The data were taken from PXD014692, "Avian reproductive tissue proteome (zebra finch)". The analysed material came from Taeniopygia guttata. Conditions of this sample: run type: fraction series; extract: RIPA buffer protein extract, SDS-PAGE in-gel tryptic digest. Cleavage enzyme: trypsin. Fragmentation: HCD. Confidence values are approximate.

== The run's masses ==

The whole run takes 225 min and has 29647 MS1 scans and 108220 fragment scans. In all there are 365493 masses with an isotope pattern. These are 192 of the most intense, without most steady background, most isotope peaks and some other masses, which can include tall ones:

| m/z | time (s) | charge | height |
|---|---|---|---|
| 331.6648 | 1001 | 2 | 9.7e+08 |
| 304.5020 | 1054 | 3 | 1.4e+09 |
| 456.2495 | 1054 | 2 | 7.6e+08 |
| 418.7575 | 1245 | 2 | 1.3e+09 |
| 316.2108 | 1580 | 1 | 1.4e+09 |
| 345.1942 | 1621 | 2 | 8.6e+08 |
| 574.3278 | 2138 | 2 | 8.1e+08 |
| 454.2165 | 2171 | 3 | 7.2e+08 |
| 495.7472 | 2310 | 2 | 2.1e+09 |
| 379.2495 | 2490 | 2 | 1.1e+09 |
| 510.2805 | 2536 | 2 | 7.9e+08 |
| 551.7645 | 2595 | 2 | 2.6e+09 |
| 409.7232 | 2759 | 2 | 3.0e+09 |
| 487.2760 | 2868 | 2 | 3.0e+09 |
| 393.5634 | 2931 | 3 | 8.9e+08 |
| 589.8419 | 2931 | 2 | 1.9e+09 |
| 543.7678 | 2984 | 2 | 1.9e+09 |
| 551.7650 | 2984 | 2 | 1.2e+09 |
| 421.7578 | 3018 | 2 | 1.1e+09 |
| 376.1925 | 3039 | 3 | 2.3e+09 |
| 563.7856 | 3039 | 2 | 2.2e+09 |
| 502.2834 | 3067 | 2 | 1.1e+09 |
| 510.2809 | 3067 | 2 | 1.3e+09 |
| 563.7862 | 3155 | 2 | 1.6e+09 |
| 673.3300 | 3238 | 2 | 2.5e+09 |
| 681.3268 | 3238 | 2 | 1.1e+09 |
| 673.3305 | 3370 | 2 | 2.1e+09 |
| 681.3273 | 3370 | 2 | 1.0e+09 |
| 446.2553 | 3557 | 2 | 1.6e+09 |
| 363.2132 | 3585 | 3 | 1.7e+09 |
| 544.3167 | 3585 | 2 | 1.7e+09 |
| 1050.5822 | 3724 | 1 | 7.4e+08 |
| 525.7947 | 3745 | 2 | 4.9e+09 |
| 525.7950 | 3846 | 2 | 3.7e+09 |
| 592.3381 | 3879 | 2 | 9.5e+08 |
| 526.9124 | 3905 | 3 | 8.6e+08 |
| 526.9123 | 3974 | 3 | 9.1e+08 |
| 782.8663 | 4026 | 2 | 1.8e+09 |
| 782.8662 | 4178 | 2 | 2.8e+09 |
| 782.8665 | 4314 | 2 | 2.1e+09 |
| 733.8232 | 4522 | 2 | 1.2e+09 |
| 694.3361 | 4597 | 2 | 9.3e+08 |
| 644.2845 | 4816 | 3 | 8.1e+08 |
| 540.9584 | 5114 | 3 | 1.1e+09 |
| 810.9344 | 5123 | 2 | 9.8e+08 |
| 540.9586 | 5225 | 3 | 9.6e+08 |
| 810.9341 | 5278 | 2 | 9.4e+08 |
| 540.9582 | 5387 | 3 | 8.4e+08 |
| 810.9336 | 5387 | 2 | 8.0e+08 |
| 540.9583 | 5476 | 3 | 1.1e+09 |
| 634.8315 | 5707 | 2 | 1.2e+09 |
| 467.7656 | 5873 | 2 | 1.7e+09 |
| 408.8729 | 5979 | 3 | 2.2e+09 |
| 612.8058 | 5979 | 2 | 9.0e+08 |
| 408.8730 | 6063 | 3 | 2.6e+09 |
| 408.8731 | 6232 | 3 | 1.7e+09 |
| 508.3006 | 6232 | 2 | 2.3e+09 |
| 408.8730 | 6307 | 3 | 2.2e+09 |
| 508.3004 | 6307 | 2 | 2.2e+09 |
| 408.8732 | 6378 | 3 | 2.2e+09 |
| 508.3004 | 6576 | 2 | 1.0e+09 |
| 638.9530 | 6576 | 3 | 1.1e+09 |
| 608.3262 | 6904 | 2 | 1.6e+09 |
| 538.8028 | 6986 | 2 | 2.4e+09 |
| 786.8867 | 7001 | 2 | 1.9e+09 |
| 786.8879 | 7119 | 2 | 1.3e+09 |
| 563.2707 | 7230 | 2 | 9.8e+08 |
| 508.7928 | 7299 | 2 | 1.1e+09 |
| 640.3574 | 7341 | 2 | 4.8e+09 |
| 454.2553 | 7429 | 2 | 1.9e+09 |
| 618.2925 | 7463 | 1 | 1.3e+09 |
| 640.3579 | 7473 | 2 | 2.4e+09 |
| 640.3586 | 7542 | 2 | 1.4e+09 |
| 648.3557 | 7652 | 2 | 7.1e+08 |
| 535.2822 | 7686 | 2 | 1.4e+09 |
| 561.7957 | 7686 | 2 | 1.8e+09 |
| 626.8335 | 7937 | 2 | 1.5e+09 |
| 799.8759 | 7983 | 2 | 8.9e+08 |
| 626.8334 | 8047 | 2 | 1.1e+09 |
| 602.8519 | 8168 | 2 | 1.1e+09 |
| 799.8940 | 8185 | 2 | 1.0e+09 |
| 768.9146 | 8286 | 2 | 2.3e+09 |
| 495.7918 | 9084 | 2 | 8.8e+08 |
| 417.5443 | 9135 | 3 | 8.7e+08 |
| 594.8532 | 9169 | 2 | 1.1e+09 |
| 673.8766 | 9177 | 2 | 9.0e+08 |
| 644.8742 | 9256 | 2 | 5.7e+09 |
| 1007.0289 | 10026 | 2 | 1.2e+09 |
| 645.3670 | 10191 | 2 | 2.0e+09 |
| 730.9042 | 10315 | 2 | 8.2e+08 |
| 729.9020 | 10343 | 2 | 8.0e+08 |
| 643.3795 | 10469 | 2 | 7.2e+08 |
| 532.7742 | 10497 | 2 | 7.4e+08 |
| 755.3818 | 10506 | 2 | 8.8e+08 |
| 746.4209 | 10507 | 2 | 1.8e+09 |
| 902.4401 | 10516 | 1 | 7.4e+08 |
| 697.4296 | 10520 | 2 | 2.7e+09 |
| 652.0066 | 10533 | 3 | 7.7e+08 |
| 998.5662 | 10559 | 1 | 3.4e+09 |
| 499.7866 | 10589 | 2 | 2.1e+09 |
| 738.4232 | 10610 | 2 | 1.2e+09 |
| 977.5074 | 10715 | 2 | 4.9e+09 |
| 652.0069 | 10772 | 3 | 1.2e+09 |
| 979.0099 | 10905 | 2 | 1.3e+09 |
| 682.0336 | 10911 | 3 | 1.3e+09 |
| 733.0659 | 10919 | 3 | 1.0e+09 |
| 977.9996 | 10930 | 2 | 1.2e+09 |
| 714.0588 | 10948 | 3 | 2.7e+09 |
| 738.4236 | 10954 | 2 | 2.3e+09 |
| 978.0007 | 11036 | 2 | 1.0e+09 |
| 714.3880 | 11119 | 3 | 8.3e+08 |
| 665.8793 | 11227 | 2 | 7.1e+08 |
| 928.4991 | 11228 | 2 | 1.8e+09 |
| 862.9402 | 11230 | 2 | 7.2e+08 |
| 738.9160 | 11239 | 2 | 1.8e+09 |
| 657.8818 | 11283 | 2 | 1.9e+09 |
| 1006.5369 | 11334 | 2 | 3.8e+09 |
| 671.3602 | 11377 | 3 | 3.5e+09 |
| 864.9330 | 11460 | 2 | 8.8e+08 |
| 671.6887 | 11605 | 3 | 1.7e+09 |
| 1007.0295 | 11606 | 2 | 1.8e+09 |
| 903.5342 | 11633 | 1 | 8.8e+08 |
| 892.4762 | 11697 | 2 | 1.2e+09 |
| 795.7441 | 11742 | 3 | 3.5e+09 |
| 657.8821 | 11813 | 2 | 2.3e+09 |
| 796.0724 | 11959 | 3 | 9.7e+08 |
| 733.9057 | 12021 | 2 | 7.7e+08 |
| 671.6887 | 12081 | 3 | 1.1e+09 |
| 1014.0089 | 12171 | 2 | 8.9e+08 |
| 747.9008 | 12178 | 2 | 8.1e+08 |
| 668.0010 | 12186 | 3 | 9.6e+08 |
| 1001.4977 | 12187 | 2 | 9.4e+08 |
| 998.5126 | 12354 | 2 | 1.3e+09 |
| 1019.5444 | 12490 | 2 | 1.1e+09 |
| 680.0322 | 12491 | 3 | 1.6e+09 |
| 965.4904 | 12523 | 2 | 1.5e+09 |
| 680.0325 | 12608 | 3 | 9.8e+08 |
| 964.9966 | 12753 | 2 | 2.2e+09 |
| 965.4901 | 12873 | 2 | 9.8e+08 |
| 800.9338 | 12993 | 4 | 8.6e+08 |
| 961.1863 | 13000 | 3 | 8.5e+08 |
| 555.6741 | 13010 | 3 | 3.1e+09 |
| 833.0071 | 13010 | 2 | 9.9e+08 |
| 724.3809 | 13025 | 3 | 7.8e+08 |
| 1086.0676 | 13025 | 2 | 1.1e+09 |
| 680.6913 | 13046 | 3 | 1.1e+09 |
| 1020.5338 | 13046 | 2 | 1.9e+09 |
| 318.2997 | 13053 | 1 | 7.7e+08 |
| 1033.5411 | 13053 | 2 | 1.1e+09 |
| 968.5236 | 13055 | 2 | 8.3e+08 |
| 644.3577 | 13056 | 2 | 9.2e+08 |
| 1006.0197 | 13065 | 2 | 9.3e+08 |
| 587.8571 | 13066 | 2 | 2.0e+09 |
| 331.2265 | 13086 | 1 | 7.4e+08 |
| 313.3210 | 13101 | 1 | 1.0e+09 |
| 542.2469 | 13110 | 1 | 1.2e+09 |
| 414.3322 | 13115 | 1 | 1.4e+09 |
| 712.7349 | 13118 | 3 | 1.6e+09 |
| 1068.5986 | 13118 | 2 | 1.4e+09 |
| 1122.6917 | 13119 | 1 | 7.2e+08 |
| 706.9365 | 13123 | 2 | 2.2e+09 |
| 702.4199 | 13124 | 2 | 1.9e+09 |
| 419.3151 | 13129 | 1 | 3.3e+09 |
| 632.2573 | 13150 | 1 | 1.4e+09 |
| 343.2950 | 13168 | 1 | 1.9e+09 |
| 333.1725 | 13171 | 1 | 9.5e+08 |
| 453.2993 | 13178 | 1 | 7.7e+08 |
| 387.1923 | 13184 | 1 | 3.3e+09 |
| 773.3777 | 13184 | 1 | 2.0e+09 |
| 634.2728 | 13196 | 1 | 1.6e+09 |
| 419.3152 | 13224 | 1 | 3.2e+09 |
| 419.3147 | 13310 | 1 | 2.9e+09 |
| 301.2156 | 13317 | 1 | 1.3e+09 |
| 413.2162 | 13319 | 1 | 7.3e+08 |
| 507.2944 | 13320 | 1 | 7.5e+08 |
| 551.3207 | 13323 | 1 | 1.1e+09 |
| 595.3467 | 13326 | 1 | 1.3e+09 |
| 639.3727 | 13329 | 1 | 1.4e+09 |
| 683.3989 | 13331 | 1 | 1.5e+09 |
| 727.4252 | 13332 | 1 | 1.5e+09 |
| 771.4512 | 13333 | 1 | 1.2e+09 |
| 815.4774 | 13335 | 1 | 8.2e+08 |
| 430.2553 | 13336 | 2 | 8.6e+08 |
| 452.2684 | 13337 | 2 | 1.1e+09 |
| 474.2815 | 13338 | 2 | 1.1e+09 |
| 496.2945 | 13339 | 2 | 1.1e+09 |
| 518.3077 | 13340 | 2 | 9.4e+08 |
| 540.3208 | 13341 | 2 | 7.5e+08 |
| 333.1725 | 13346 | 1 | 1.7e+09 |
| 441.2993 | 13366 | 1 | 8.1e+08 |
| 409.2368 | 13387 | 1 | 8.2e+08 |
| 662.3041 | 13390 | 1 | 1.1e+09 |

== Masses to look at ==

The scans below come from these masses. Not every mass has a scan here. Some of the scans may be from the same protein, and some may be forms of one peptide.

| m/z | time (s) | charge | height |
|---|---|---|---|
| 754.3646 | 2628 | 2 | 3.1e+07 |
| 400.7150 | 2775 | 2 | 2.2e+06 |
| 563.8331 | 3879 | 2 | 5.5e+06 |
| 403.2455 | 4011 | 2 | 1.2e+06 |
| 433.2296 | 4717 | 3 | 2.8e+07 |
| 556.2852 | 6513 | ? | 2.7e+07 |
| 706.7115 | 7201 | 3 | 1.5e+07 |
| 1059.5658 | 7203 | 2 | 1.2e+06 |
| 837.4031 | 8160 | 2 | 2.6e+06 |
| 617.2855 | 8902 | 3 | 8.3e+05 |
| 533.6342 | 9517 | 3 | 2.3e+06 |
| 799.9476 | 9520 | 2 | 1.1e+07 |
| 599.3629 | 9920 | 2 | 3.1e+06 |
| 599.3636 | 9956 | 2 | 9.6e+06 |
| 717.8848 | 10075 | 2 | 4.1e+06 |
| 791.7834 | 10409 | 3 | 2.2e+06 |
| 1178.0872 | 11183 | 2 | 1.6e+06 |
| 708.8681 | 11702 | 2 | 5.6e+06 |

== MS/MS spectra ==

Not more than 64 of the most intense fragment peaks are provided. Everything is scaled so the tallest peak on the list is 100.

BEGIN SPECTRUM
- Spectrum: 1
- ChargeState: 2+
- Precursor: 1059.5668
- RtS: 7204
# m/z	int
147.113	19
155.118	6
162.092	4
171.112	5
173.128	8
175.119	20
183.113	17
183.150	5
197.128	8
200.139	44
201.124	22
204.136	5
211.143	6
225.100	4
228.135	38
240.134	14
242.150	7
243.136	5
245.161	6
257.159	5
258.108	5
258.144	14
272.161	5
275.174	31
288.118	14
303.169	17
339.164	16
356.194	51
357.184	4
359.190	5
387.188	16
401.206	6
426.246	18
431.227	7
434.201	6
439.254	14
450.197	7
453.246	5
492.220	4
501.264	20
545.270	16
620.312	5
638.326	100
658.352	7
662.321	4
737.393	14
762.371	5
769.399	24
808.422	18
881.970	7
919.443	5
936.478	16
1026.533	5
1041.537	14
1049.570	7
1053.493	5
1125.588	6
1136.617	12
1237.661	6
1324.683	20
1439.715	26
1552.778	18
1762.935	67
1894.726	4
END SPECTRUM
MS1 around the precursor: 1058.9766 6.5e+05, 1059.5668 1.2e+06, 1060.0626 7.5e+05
Peak annotations: y1 (147.11), y4 (426.25), y6 (638.33), y7 (737.39), y8 (808.42), y9 (936.48), y10 (1049.57), y11 (1136.62), y12 (1237.66), y13 (1324.68), y14 (1439.72), y15 (1552.78), y17 (1762.94), y17++ (881.97), b2 (228.14), b3 (356.19), b4 (453.25), y2-NH3 (201.12), y3-NH3 (272.16), y6-H2O (620.31), b3-NH3 (339.16), a2 (200.14), int. AV (171.11), int. PI-CO (183.15), int. VP (197.13), int. PI (211.14), int. LQ (242.15), int. PILD (439.25), int. PDHAA (492.22)
Likeliest peptide: NLQPILDSTSIQAVPDHAAK
Confidence in the match: 99%

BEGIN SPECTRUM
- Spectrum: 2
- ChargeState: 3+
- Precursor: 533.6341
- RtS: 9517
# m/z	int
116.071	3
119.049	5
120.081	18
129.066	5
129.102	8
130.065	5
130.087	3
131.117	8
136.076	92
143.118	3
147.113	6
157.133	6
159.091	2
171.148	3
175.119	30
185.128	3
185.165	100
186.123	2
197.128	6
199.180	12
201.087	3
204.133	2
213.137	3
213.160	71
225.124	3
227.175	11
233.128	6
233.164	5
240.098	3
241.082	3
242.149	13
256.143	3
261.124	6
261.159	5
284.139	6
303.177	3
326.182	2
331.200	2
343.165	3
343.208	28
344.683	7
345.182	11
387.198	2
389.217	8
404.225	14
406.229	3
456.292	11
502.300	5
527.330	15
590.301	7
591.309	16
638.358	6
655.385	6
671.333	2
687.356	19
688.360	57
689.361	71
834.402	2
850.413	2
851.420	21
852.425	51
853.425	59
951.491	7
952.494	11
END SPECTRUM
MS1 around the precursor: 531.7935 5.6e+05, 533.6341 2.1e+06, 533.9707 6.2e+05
Peak annotations: y1 (175.12), y3 (343.21), y4 (456.29), y5 (527.33), y6 (655.39), b2 (242.15), b3 (389.22), b4 (502.30), y3-NH3 (326.18), y6-NH3 (638.36), b2-NH3 (225.12), immonium F (120.08)
Likeliest peptide: LQFILAEEQAIPAR
Confidence in the match: 99%

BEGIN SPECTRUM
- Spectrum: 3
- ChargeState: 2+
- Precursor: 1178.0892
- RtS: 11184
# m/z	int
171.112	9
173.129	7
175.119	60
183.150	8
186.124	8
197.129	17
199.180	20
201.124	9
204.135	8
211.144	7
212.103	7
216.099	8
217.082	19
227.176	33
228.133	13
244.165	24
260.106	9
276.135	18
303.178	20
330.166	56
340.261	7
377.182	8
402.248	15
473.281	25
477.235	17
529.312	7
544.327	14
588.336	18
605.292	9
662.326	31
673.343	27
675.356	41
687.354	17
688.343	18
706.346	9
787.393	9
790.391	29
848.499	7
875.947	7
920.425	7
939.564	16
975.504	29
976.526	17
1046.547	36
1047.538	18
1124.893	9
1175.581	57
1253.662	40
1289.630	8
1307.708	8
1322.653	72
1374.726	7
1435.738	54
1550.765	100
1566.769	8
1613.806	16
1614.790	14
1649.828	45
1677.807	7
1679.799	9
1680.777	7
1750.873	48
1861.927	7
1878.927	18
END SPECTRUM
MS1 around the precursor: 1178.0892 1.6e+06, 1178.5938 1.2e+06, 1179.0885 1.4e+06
Peak annotations: none
Likeliest peptide: unidentified

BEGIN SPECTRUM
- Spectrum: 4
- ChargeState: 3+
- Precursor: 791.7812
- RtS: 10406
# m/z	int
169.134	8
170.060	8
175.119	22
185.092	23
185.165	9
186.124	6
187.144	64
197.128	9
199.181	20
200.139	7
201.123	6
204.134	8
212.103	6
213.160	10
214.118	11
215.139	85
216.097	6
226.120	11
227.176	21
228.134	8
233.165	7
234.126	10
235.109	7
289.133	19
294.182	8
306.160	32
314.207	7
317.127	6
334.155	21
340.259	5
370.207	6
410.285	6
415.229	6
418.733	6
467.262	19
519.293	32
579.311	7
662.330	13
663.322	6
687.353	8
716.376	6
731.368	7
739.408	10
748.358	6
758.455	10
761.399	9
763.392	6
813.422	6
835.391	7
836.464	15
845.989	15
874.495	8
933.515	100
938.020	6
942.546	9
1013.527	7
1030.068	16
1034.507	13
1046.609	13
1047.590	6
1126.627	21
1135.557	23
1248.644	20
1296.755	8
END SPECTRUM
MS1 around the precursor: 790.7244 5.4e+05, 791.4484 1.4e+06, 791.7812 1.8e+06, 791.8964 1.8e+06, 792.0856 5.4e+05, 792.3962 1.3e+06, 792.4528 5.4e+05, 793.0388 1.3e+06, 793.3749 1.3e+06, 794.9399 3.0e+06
Peak annotations: y1 (175.12), y6 (739.41), y6++ (370.21), y7 (836.46), y7++ (418.73), y8 (933.52), y8++ (467.26), y9 (1046.61), y11 (1296.76), y15++ (845.99), y17++ (938.02), y19++ (1030.07), b2 (215.14), b3 (314.21), b2-H2O (197.13), a2 (187.14), int. PS (185.09), int. LV-CO (185.17), int. LL-CO (199.18), int. SI (201.12), int. LV (213.16), int. LL (227.18), int. PSPPSI (579.31)
Likeliest peptide: TLVPSPSPPSIHLLPPPPEQLR via the M+1 peak
Confidence in the match: 90%

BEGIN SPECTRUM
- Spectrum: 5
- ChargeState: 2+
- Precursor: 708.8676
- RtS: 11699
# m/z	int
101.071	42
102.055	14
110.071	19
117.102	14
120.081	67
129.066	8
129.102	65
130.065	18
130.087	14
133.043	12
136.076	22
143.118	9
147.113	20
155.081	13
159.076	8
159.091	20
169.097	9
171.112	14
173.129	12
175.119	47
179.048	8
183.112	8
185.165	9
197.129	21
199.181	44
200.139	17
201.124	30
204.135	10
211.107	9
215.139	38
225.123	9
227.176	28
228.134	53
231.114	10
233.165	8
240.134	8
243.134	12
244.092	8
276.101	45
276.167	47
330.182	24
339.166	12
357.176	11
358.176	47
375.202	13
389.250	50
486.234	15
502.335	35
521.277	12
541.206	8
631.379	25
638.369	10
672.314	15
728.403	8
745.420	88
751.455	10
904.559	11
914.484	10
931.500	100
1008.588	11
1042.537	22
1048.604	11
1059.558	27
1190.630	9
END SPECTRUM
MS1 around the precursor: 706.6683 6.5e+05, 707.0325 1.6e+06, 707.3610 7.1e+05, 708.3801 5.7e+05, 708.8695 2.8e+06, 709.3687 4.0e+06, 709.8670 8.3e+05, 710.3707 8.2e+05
Peak annotations: y1 (175.12), y2 (276.17), y3 (389.25), y4 (502.34), y5 (631.38), y6 (745.42), y7 (931.50), y8 (1059.56), b3 (358.18), b4 (486.23), b5 (672.31), y8-NH3 (1042.54), y8-H2O++ (521.28), a2 (231.11), a3 (330.18), int. LT-H2O (197.13), int. IL-CO (199.18), int. VQ-CO (200.14), int. LT (215.14), int. EI-H2O (225.12), int. IL (227.18), int. VQ (228.13), int. EI (243.13), int. NE (244.09), int. NEI-H2O (339.17), int. NEI (357.18), int. FVQ (375.20), immonium Q (101.07), immonium E (102.06), immonium F (120.08), immonium W (159.09)
Likeliest peptide: (-17.03)-QFVQWNEILTR
Confidence in the match: 99%

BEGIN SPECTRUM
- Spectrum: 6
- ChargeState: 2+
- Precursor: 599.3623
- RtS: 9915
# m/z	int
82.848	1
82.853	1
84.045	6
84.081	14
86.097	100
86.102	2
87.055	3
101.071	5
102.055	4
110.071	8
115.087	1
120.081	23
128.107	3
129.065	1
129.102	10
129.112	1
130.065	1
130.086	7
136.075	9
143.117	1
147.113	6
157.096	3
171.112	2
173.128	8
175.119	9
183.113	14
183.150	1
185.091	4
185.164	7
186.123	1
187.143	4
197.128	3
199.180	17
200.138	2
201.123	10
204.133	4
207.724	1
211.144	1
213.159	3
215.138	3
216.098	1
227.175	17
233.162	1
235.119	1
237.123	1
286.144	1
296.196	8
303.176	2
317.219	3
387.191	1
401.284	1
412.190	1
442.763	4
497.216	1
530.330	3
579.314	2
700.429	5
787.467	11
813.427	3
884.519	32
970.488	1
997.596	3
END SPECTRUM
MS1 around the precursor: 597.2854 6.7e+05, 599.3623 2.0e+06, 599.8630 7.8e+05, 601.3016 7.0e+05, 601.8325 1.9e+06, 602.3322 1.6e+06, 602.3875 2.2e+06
Peak annotations: y1 (175.12), y3 (401.28), y4 (530.33), y6 (700.43), y7 (787.47), y8 (884.52), y8++ (442.76), y9 (997.60), b2 (201.12), b2-H2O (183.11), b3-H2O (296.20), a2 (173.13), int. GL-CO (143.12), int. PS-CO (157.10), int. GL (171.11), int. LP-CO (183.15), int. PS (185.09), int. TL-CO (187.14), int. TL-H2O (197.13), int. IL-CO (199.18), int. LP (211.14), int. TL (215.14), int. IL (227.18), immonium E-H2O (84.05), immonium L/I (86.10), immonium E (102.06), immonium R (129.11)
Likeliest peptide: VTLPSGLEILR
Confidence in the match: 99%

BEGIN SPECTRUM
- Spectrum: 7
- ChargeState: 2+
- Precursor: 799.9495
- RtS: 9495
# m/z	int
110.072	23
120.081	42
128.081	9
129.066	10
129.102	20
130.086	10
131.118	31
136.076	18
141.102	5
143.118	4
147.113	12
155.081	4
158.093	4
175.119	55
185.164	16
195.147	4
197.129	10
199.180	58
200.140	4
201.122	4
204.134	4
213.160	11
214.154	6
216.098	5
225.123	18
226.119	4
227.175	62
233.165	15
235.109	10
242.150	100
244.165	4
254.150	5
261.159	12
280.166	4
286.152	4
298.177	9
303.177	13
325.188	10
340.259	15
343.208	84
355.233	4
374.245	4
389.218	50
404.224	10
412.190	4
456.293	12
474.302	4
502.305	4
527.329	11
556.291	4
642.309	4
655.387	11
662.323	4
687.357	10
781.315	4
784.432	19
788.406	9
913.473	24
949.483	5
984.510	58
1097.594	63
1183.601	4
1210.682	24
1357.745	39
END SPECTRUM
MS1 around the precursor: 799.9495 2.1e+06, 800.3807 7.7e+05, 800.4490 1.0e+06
The same neutral mass as scan 2, in a different charge state and at about the same time. Recurring here: scan 2's b2, b3, b4, y1, y3, y4, y5 and y6.
Peak annotations: y1 (175.12), y3 (343.21), y4 (456.29), y5 (527.33), y6 (655.39), y7 (784.43), y8 (913.47), y9 (984.51), y10 (1097.59), y11 (1210.68), y12 (1357.75), b2 (242.15), b3 (389.22), b4 (502.31), y1-NH3 (158.09), b2-NH3 (225.12), a2 (214.15), int. IL-CO (199.18), int. IL (227.18), int. FI-CO (233.17), int. FI (261.16), int. FIL (374.25), immonium F (120.08)
Likeliest peptide: LQFILAEEQAIPAR
Confidence in the match: 99%

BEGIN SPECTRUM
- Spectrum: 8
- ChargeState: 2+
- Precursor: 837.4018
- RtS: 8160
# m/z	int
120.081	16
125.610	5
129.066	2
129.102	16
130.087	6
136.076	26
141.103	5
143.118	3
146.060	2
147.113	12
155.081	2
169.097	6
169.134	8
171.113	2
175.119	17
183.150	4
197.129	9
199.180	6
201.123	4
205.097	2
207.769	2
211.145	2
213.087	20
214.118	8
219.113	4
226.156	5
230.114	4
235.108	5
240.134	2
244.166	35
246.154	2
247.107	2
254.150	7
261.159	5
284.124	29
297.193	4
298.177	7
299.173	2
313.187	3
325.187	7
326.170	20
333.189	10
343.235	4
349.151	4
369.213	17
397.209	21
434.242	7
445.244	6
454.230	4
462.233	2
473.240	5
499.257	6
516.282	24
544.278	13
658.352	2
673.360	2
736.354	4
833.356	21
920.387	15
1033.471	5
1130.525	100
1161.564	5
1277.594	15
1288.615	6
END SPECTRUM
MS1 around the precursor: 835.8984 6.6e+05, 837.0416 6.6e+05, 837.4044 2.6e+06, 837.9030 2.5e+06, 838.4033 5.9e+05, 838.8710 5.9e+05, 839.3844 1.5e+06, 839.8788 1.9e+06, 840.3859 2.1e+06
Peak annotations: y1 (175.12), y2 (246.15), y3 (333.19), y8 (833.36), y9 (920.39), y10 (1033.47), y11 (1130.53), y12 (1277.59), b2 (169.10), b3 (284.12), b4 (397.21), b5 (544.28), a2 (141.10), a4 (369.21), a5 (516.28), int. GA (129.07), int. PL-CO (183.15), int. LS (201.12), int. PL (211.15), int. PD (213.09), int. LF (261.16), int. PLS (298.18), int. PDL (326.17), int. FPLS (445.24), int. PDLF (473.24), immonium F (120.08)
Likeliest peptide: APDLFPLSPC(+57.02)GADSAR
Confidence in the match: 99%

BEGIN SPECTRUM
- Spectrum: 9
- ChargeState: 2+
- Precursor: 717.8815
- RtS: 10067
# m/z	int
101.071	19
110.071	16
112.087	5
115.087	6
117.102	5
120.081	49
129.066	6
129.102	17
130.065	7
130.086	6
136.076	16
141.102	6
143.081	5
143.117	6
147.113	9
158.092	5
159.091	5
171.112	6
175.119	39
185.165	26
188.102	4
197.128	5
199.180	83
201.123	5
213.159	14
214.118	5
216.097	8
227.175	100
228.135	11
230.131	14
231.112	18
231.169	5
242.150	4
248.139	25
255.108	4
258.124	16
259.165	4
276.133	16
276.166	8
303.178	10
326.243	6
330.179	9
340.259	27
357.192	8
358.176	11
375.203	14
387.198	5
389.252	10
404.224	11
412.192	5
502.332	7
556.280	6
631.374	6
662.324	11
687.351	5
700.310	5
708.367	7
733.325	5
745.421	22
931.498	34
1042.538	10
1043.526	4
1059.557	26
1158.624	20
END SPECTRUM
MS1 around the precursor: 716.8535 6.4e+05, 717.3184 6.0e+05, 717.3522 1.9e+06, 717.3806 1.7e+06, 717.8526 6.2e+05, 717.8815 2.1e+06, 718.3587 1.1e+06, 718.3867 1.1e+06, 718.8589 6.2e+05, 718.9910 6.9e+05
Peak annotations: y1 (175.12), y2 (276.17), y3 (389.25), y4 (502.33), y5 (631.37), y6 (745.42), y7 (931.50), y8 (1059.56), y9 (1158.62), b2 (276.13), b3 (375.20), y1-NH3 (158.09), y8-NH3 (1042.54), b2-H2O (258.12), b3-H2O (357.19), b3-NH3 (358.18), a1 (101.07), a2 (248.14), parent-H2O++ (708.37), int. IL-CO (199.18), int. IL (227.18), int. VQ (228.14), immonium R-NH3 (112.09), immonium F (120.08), immonium W (159.09)
Likeliest peptide: QFVQWNEILTR via the M+1 peak
Confidence in the match: 99%

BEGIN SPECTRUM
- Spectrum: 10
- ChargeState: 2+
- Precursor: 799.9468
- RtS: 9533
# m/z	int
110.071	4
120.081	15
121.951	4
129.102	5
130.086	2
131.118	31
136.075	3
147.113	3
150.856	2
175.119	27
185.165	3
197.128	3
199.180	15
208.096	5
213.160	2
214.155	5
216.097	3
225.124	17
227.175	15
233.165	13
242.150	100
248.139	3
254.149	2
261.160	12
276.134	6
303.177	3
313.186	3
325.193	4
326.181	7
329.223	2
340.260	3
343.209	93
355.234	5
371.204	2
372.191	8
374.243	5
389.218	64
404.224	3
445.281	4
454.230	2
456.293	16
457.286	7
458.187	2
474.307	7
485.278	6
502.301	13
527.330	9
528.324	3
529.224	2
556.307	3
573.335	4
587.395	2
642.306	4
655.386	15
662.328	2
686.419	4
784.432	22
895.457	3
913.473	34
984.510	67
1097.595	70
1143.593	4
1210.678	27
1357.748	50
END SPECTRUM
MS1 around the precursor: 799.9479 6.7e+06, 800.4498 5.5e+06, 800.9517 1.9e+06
The same neutral mass as scan 2, in a different charge state and at about the same time. The peaks in common include that scan's b2, b3, b4, y1, y3, y4, y5 and y6.
Peak annotations: y1 (175.12), y3 (343.21), y4 (456.29), y5 (527.33), y6 (655.39), y7 (784.43), y8 (913.47), y9 (984.51), y10 (1097.60), y11 (1210.68), y12 (1357.75), b2 (242.15), b3 (389.22), b4 (502.30), b6 (686.42), y3-NH3 (326.18), y8-H2O (895.46), b2-NH3 (225.12), b3-H2O (371.20), b3-NH3 (372.19), b4-NH3 (485.28), a2 (214.16), a4 (474.31), int. IL-CO (199.18), int. IL (227.18), int. FI-CO (233.17), int. QF-CO (248.14), int. FI (261.16), int. QF (276.13), int. QAI (313.19), int. FIL (374.24), int. FILA (445.28), int. AEEQ (458.19), immonium F (120.08)
Likeliest peptide: LQFILAEEQAIPAR
Confidence in the match: 99%

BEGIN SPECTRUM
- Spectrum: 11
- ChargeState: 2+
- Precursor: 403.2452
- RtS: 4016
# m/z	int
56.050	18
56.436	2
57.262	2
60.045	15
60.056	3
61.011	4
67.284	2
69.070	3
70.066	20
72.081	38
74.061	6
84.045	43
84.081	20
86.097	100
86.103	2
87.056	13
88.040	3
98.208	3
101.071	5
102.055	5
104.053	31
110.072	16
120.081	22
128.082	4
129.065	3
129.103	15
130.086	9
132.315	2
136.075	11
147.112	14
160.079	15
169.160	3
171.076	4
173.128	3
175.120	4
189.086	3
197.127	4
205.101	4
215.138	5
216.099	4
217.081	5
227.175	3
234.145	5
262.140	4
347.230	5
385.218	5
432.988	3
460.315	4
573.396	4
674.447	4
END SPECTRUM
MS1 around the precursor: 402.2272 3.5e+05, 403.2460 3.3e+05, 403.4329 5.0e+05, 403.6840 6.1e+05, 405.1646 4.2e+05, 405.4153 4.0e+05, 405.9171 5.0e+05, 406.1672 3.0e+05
Peak annotations: y1 (147.11), y2 (234.15), y3 (347.23), y4 (460.32), y5 (573.40), y6 (674.45), y1-H2O (129.10), y1-NH3 (130.09), a2 (205.10), immonium S (60.05), immonium T (74.06), immonium K-NH3 (84.08), immonium L/I (86.10), immonium M (104.05)
Likeliest peptide: MTLLLSK
Confidence in the match: 95%

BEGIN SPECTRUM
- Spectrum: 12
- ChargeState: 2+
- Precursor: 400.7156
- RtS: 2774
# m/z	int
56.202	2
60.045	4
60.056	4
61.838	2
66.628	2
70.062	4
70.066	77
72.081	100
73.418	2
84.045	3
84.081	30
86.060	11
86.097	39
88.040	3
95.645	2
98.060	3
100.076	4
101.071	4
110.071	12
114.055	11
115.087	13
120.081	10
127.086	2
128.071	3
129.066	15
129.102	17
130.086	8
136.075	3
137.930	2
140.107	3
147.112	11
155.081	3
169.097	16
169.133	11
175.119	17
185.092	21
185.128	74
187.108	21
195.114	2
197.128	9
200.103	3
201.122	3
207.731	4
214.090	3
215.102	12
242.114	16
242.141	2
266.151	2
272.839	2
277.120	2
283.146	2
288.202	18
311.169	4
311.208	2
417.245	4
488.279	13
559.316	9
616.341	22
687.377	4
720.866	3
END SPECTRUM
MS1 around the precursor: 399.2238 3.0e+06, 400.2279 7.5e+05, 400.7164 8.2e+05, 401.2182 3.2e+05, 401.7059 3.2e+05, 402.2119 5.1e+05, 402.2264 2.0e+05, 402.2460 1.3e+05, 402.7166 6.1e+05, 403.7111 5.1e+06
Peak annotations: y1 (175.12), y2 (288.20), y3 (417.25), y4 (488.28), y5 (559.32), y6 (616.34), y7 (687.38), b1 (114.06), b2 (185.09), b3 (242.11), a1 (86.06), int. AGA (200.10), immonium E-H2O (84.05), immonium L/I (86.10)
Likeliest peptide: (+42.01)-AAGAAELR
Confidence in the match: 99%

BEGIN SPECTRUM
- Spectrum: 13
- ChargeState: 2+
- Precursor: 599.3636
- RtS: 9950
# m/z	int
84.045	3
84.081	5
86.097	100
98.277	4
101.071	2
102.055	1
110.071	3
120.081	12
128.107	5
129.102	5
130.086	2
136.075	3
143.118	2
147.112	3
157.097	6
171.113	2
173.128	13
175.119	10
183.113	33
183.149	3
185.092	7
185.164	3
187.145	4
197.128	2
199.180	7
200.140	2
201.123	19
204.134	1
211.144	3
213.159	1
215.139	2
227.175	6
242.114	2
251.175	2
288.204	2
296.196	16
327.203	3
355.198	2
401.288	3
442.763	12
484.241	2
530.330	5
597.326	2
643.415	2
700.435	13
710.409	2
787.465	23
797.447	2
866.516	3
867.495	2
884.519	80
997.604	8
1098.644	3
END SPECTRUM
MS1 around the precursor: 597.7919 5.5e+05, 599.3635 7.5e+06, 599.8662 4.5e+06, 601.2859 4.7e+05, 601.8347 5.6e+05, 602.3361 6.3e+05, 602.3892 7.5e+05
Same precursor as scan 6. The peaks in common include that scan's y1, y3, y4, y6, y7, y8, y8++ and y9.
Peak annotations: y1 (175.12), y2 (288.20), y3 (401.29), y4 (530.33), y5 (643.42), y6 (700.44), y7 (787.47), y8 (884.52), y8++ (442.76), y9 (997.60), y10 (1098.64), b2 (201.12), b8 (797.45), y8-H2O (866.52), y8-NH3 (867.50), b2-H2O (183.11), b3-H2O (296.20), a2 (173.13), int. GL-CO (143.12), int. PS-CO (157.10), int. GL (171.11), int. LP-CO (183.15), int. PS (185.09), int. TL-CO (187.15), int. TL-H2O (197.13), int. IL-CO (199.18), int. LP (211.14), int. TL (215.14), int. IL (227.18), int. PSG (242.11), int. LPSG (355.20), int. PSGLE (484.24), int. PSGLEI (597.33), immonium E-H2O (84.05), immonium L/I (86.10), immonium E (102.06)
Likeliest peptide: VTLPSGLEILR
Confidence in the match: 99%

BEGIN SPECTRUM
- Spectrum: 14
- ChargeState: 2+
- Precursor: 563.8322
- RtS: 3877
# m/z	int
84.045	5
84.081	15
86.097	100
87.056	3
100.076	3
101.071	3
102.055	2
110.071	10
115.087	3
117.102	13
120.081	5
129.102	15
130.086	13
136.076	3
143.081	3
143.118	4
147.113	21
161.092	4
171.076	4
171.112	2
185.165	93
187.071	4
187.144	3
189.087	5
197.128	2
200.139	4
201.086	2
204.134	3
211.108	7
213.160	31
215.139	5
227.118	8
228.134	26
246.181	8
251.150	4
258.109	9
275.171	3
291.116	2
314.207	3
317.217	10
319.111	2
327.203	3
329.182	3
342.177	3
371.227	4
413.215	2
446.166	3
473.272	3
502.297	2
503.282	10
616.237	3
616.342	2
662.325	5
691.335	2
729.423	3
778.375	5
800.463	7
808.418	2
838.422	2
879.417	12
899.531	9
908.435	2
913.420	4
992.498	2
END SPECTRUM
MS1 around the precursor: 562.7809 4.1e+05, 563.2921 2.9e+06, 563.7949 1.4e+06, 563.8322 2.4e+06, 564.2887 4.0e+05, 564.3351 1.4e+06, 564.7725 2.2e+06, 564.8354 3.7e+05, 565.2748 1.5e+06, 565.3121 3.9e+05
Peak annotations: y1 (147.11), y2 (204.13), y3 (275.17), y5 (502.30), y6 (616.34), y7 (729.42), y8 (800.46), y9 (899.53), b2 (228.13), b3 (327.20), y1-H2O (129.10), y1-NH3 (130.09), y4-NH3 (371.23), b2-NH3 (211.11), a2 (200.14), int. LNN (342.18), int. ALNN (413.22), immonium Q-NH3 (84.05), immonium K-NH3 (84.08), immonium L/I (86.10), immonium N (87.06), immonium Q (101.07)
Likeliest peptide: VQVALNNIAGK
Confidence in the match: 99%

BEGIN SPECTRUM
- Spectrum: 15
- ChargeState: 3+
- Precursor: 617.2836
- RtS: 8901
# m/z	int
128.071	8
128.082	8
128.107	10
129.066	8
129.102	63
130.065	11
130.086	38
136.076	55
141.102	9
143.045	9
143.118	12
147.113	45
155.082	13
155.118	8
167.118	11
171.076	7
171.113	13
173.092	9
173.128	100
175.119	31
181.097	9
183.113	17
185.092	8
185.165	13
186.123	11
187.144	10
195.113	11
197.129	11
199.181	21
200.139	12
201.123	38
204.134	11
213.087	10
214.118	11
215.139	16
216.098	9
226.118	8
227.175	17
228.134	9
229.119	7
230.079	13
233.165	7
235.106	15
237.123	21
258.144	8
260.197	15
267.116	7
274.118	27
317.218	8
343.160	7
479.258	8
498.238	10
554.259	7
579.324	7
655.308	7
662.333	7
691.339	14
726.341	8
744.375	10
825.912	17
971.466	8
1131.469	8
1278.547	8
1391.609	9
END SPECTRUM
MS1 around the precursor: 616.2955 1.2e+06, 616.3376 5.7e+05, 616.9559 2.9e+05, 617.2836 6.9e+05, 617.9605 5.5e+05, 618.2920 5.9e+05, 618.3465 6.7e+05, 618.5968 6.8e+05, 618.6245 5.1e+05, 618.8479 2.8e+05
Peak annotations: y1 (175.12), y4 (498.24), y8 (971.47), a2 (274.12)
Likeliest peptide: DWESGGVFTC(+57.02)LVGHER via the M+1 peak
Confidence in the match: 40%
Other possibilities: ASVWDESEDGVGEEVLK via the M+1 peak (prob. 15%)
The fragments do not clearly separate these candidates.

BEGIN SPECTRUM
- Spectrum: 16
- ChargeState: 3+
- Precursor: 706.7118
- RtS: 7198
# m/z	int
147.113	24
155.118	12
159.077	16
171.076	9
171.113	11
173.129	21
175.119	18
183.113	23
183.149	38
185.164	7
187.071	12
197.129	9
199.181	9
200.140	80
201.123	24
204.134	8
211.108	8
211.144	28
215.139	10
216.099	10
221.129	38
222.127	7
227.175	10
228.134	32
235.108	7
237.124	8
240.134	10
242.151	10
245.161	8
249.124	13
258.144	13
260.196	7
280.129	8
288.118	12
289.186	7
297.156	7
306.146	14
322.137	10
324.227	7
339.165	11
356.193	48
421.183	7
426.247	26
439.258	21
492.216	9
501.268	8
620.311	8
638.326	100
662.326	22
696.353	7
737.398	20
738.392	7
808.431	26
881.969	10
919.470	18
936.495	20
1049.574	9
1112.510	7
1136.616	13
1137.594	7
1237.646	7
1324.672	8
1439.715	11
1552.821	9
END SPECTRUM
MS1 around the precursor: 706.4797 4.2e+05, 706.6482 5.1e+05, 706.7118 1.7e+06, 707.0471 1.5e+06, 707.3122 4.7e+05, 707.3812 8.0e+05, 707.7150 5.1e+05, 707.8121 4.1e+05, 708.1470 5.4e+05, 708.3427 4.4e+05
The same neutral mass as scan 1, in a different charge state and at about the same time. Recurring here: scan 1's y8, y9, y10, y11, y12, y13, y14 and y17++.
Peak annotations: y1 (147.11), y3 (289.19), y4 (426.25), y6 (638.33), y7 (737.40), y8 (808.43), y9 (936.50), y10 (1049.57), y11 (1136.62), y12 (1237.65), y13 (1324.67), y14 (1439.72), y17++ (881.97), b2 (228.13), b3 (356.19), y2-NH3 (201.12), y6-H2O (620.31), y9-NH3 (919.47), b2-NH3 (211.11), b3-NH3 (339.17), a2 (200.14), int. AV (171.11), int. PI-CO (183.15), int. VP (197.13), int. IL-CO (199.18), int. PI (211.14), int. IL (227.18), int. LQ (242.15), int. PIL (324.23), int. PDHA (421.18), int. PILD (439.26), int. PDHAA (492.22)
Likeliest peptide: NLQPILDSTSIQAVPDHAAK
Confidence in the match: 99%

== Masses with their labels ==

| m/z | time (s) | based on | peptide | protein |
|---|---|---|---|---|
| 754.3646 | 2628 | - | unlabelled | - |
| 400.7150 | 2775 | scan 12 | (+42.01)-AAGAAELR | Putative dynactin light chain 3 (B5G3H3) |
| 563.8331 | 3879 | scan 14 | VQVALNNIAGK | Putative dynactin light chain 3 (B5G3H3) |
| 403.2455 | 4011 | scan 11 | MTLLLSK | Putative dynactin light chain 3 (B5G3H3) |
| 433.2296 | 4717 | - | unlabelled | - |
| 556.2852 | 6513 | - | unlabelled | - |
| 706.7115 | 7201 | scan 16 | NLQPILDSTSIQAVPDHAAK | Putative dynactin light chain 3 (B5G3H3) |
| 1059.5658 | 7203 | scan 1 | NLQPILDSTSIQAVPDHAAK | Putative dynactin light chain 3 (B5G3H3) |
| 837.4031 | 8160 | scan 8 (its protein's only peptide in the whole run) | APDLFPLSPC(+57.02)GADSAR | Ig-like domain-containing protein (A0A674HDE7) (rests on one peptide) |
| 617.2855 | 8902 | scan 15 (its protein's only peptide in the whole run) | DWESGGVFTC(+57.02)LVGHER via the M+1 peak (only a guess) | Ig-like domain-containing protein (A0A674HDE7), if the peptide is right (rests on one peptide) |
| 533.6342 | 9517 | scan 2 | LQFILAEEQAIPAR | Putative dynactin light chain 3 (B5G3H3) |
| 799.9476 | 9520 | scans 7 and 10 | LQFILAEEQAIPAR | Putative dynactin light chain 3 (B5G3H3) |
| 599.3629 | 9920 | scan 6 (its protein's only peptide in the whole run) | VTLPSGLEILR | MAL2 (rests on one peptide) |
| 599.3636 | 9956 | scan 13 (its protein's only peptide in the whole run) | VTLPSGLEILR | MAL2 (rests on one peptide) |
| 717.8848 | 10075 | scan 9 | QFVQWNEILTR via the M+1 peak | Putative dynactin light chain 3 (B5G3H3) |
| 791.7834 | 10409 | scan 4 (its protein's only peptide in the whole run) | TLVPSPSPPSIHLLPPPPEQLR via the M+1 peak | Ig-like domain-containing protein (A0A674HDE7) (rests on one peptide) |
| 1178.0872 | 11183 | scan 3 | unlabelled | - |
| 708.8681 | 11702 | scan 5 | (-17.03)-QFVQWNEILTR | Putative dynactin light chain 3 (B5G3H3) |

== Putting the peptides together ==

- Scans 1, 2, 5, 7, 9, 10, 11, 12, 14 and 16: 6 peptides of Putative dynactin light chain 3 (B5G3H3). These scans cover residues 2-9, 39-49, 83-96, 105-124 and 156-173 of its 185 residues.
- Scans 4 and 8: 2 peptides of Ig-like domain-containing protein (A0A674HDE7). These scans cover residues 529-544 and 844-865 of its 1005 residues. Scan 15 may belong here too.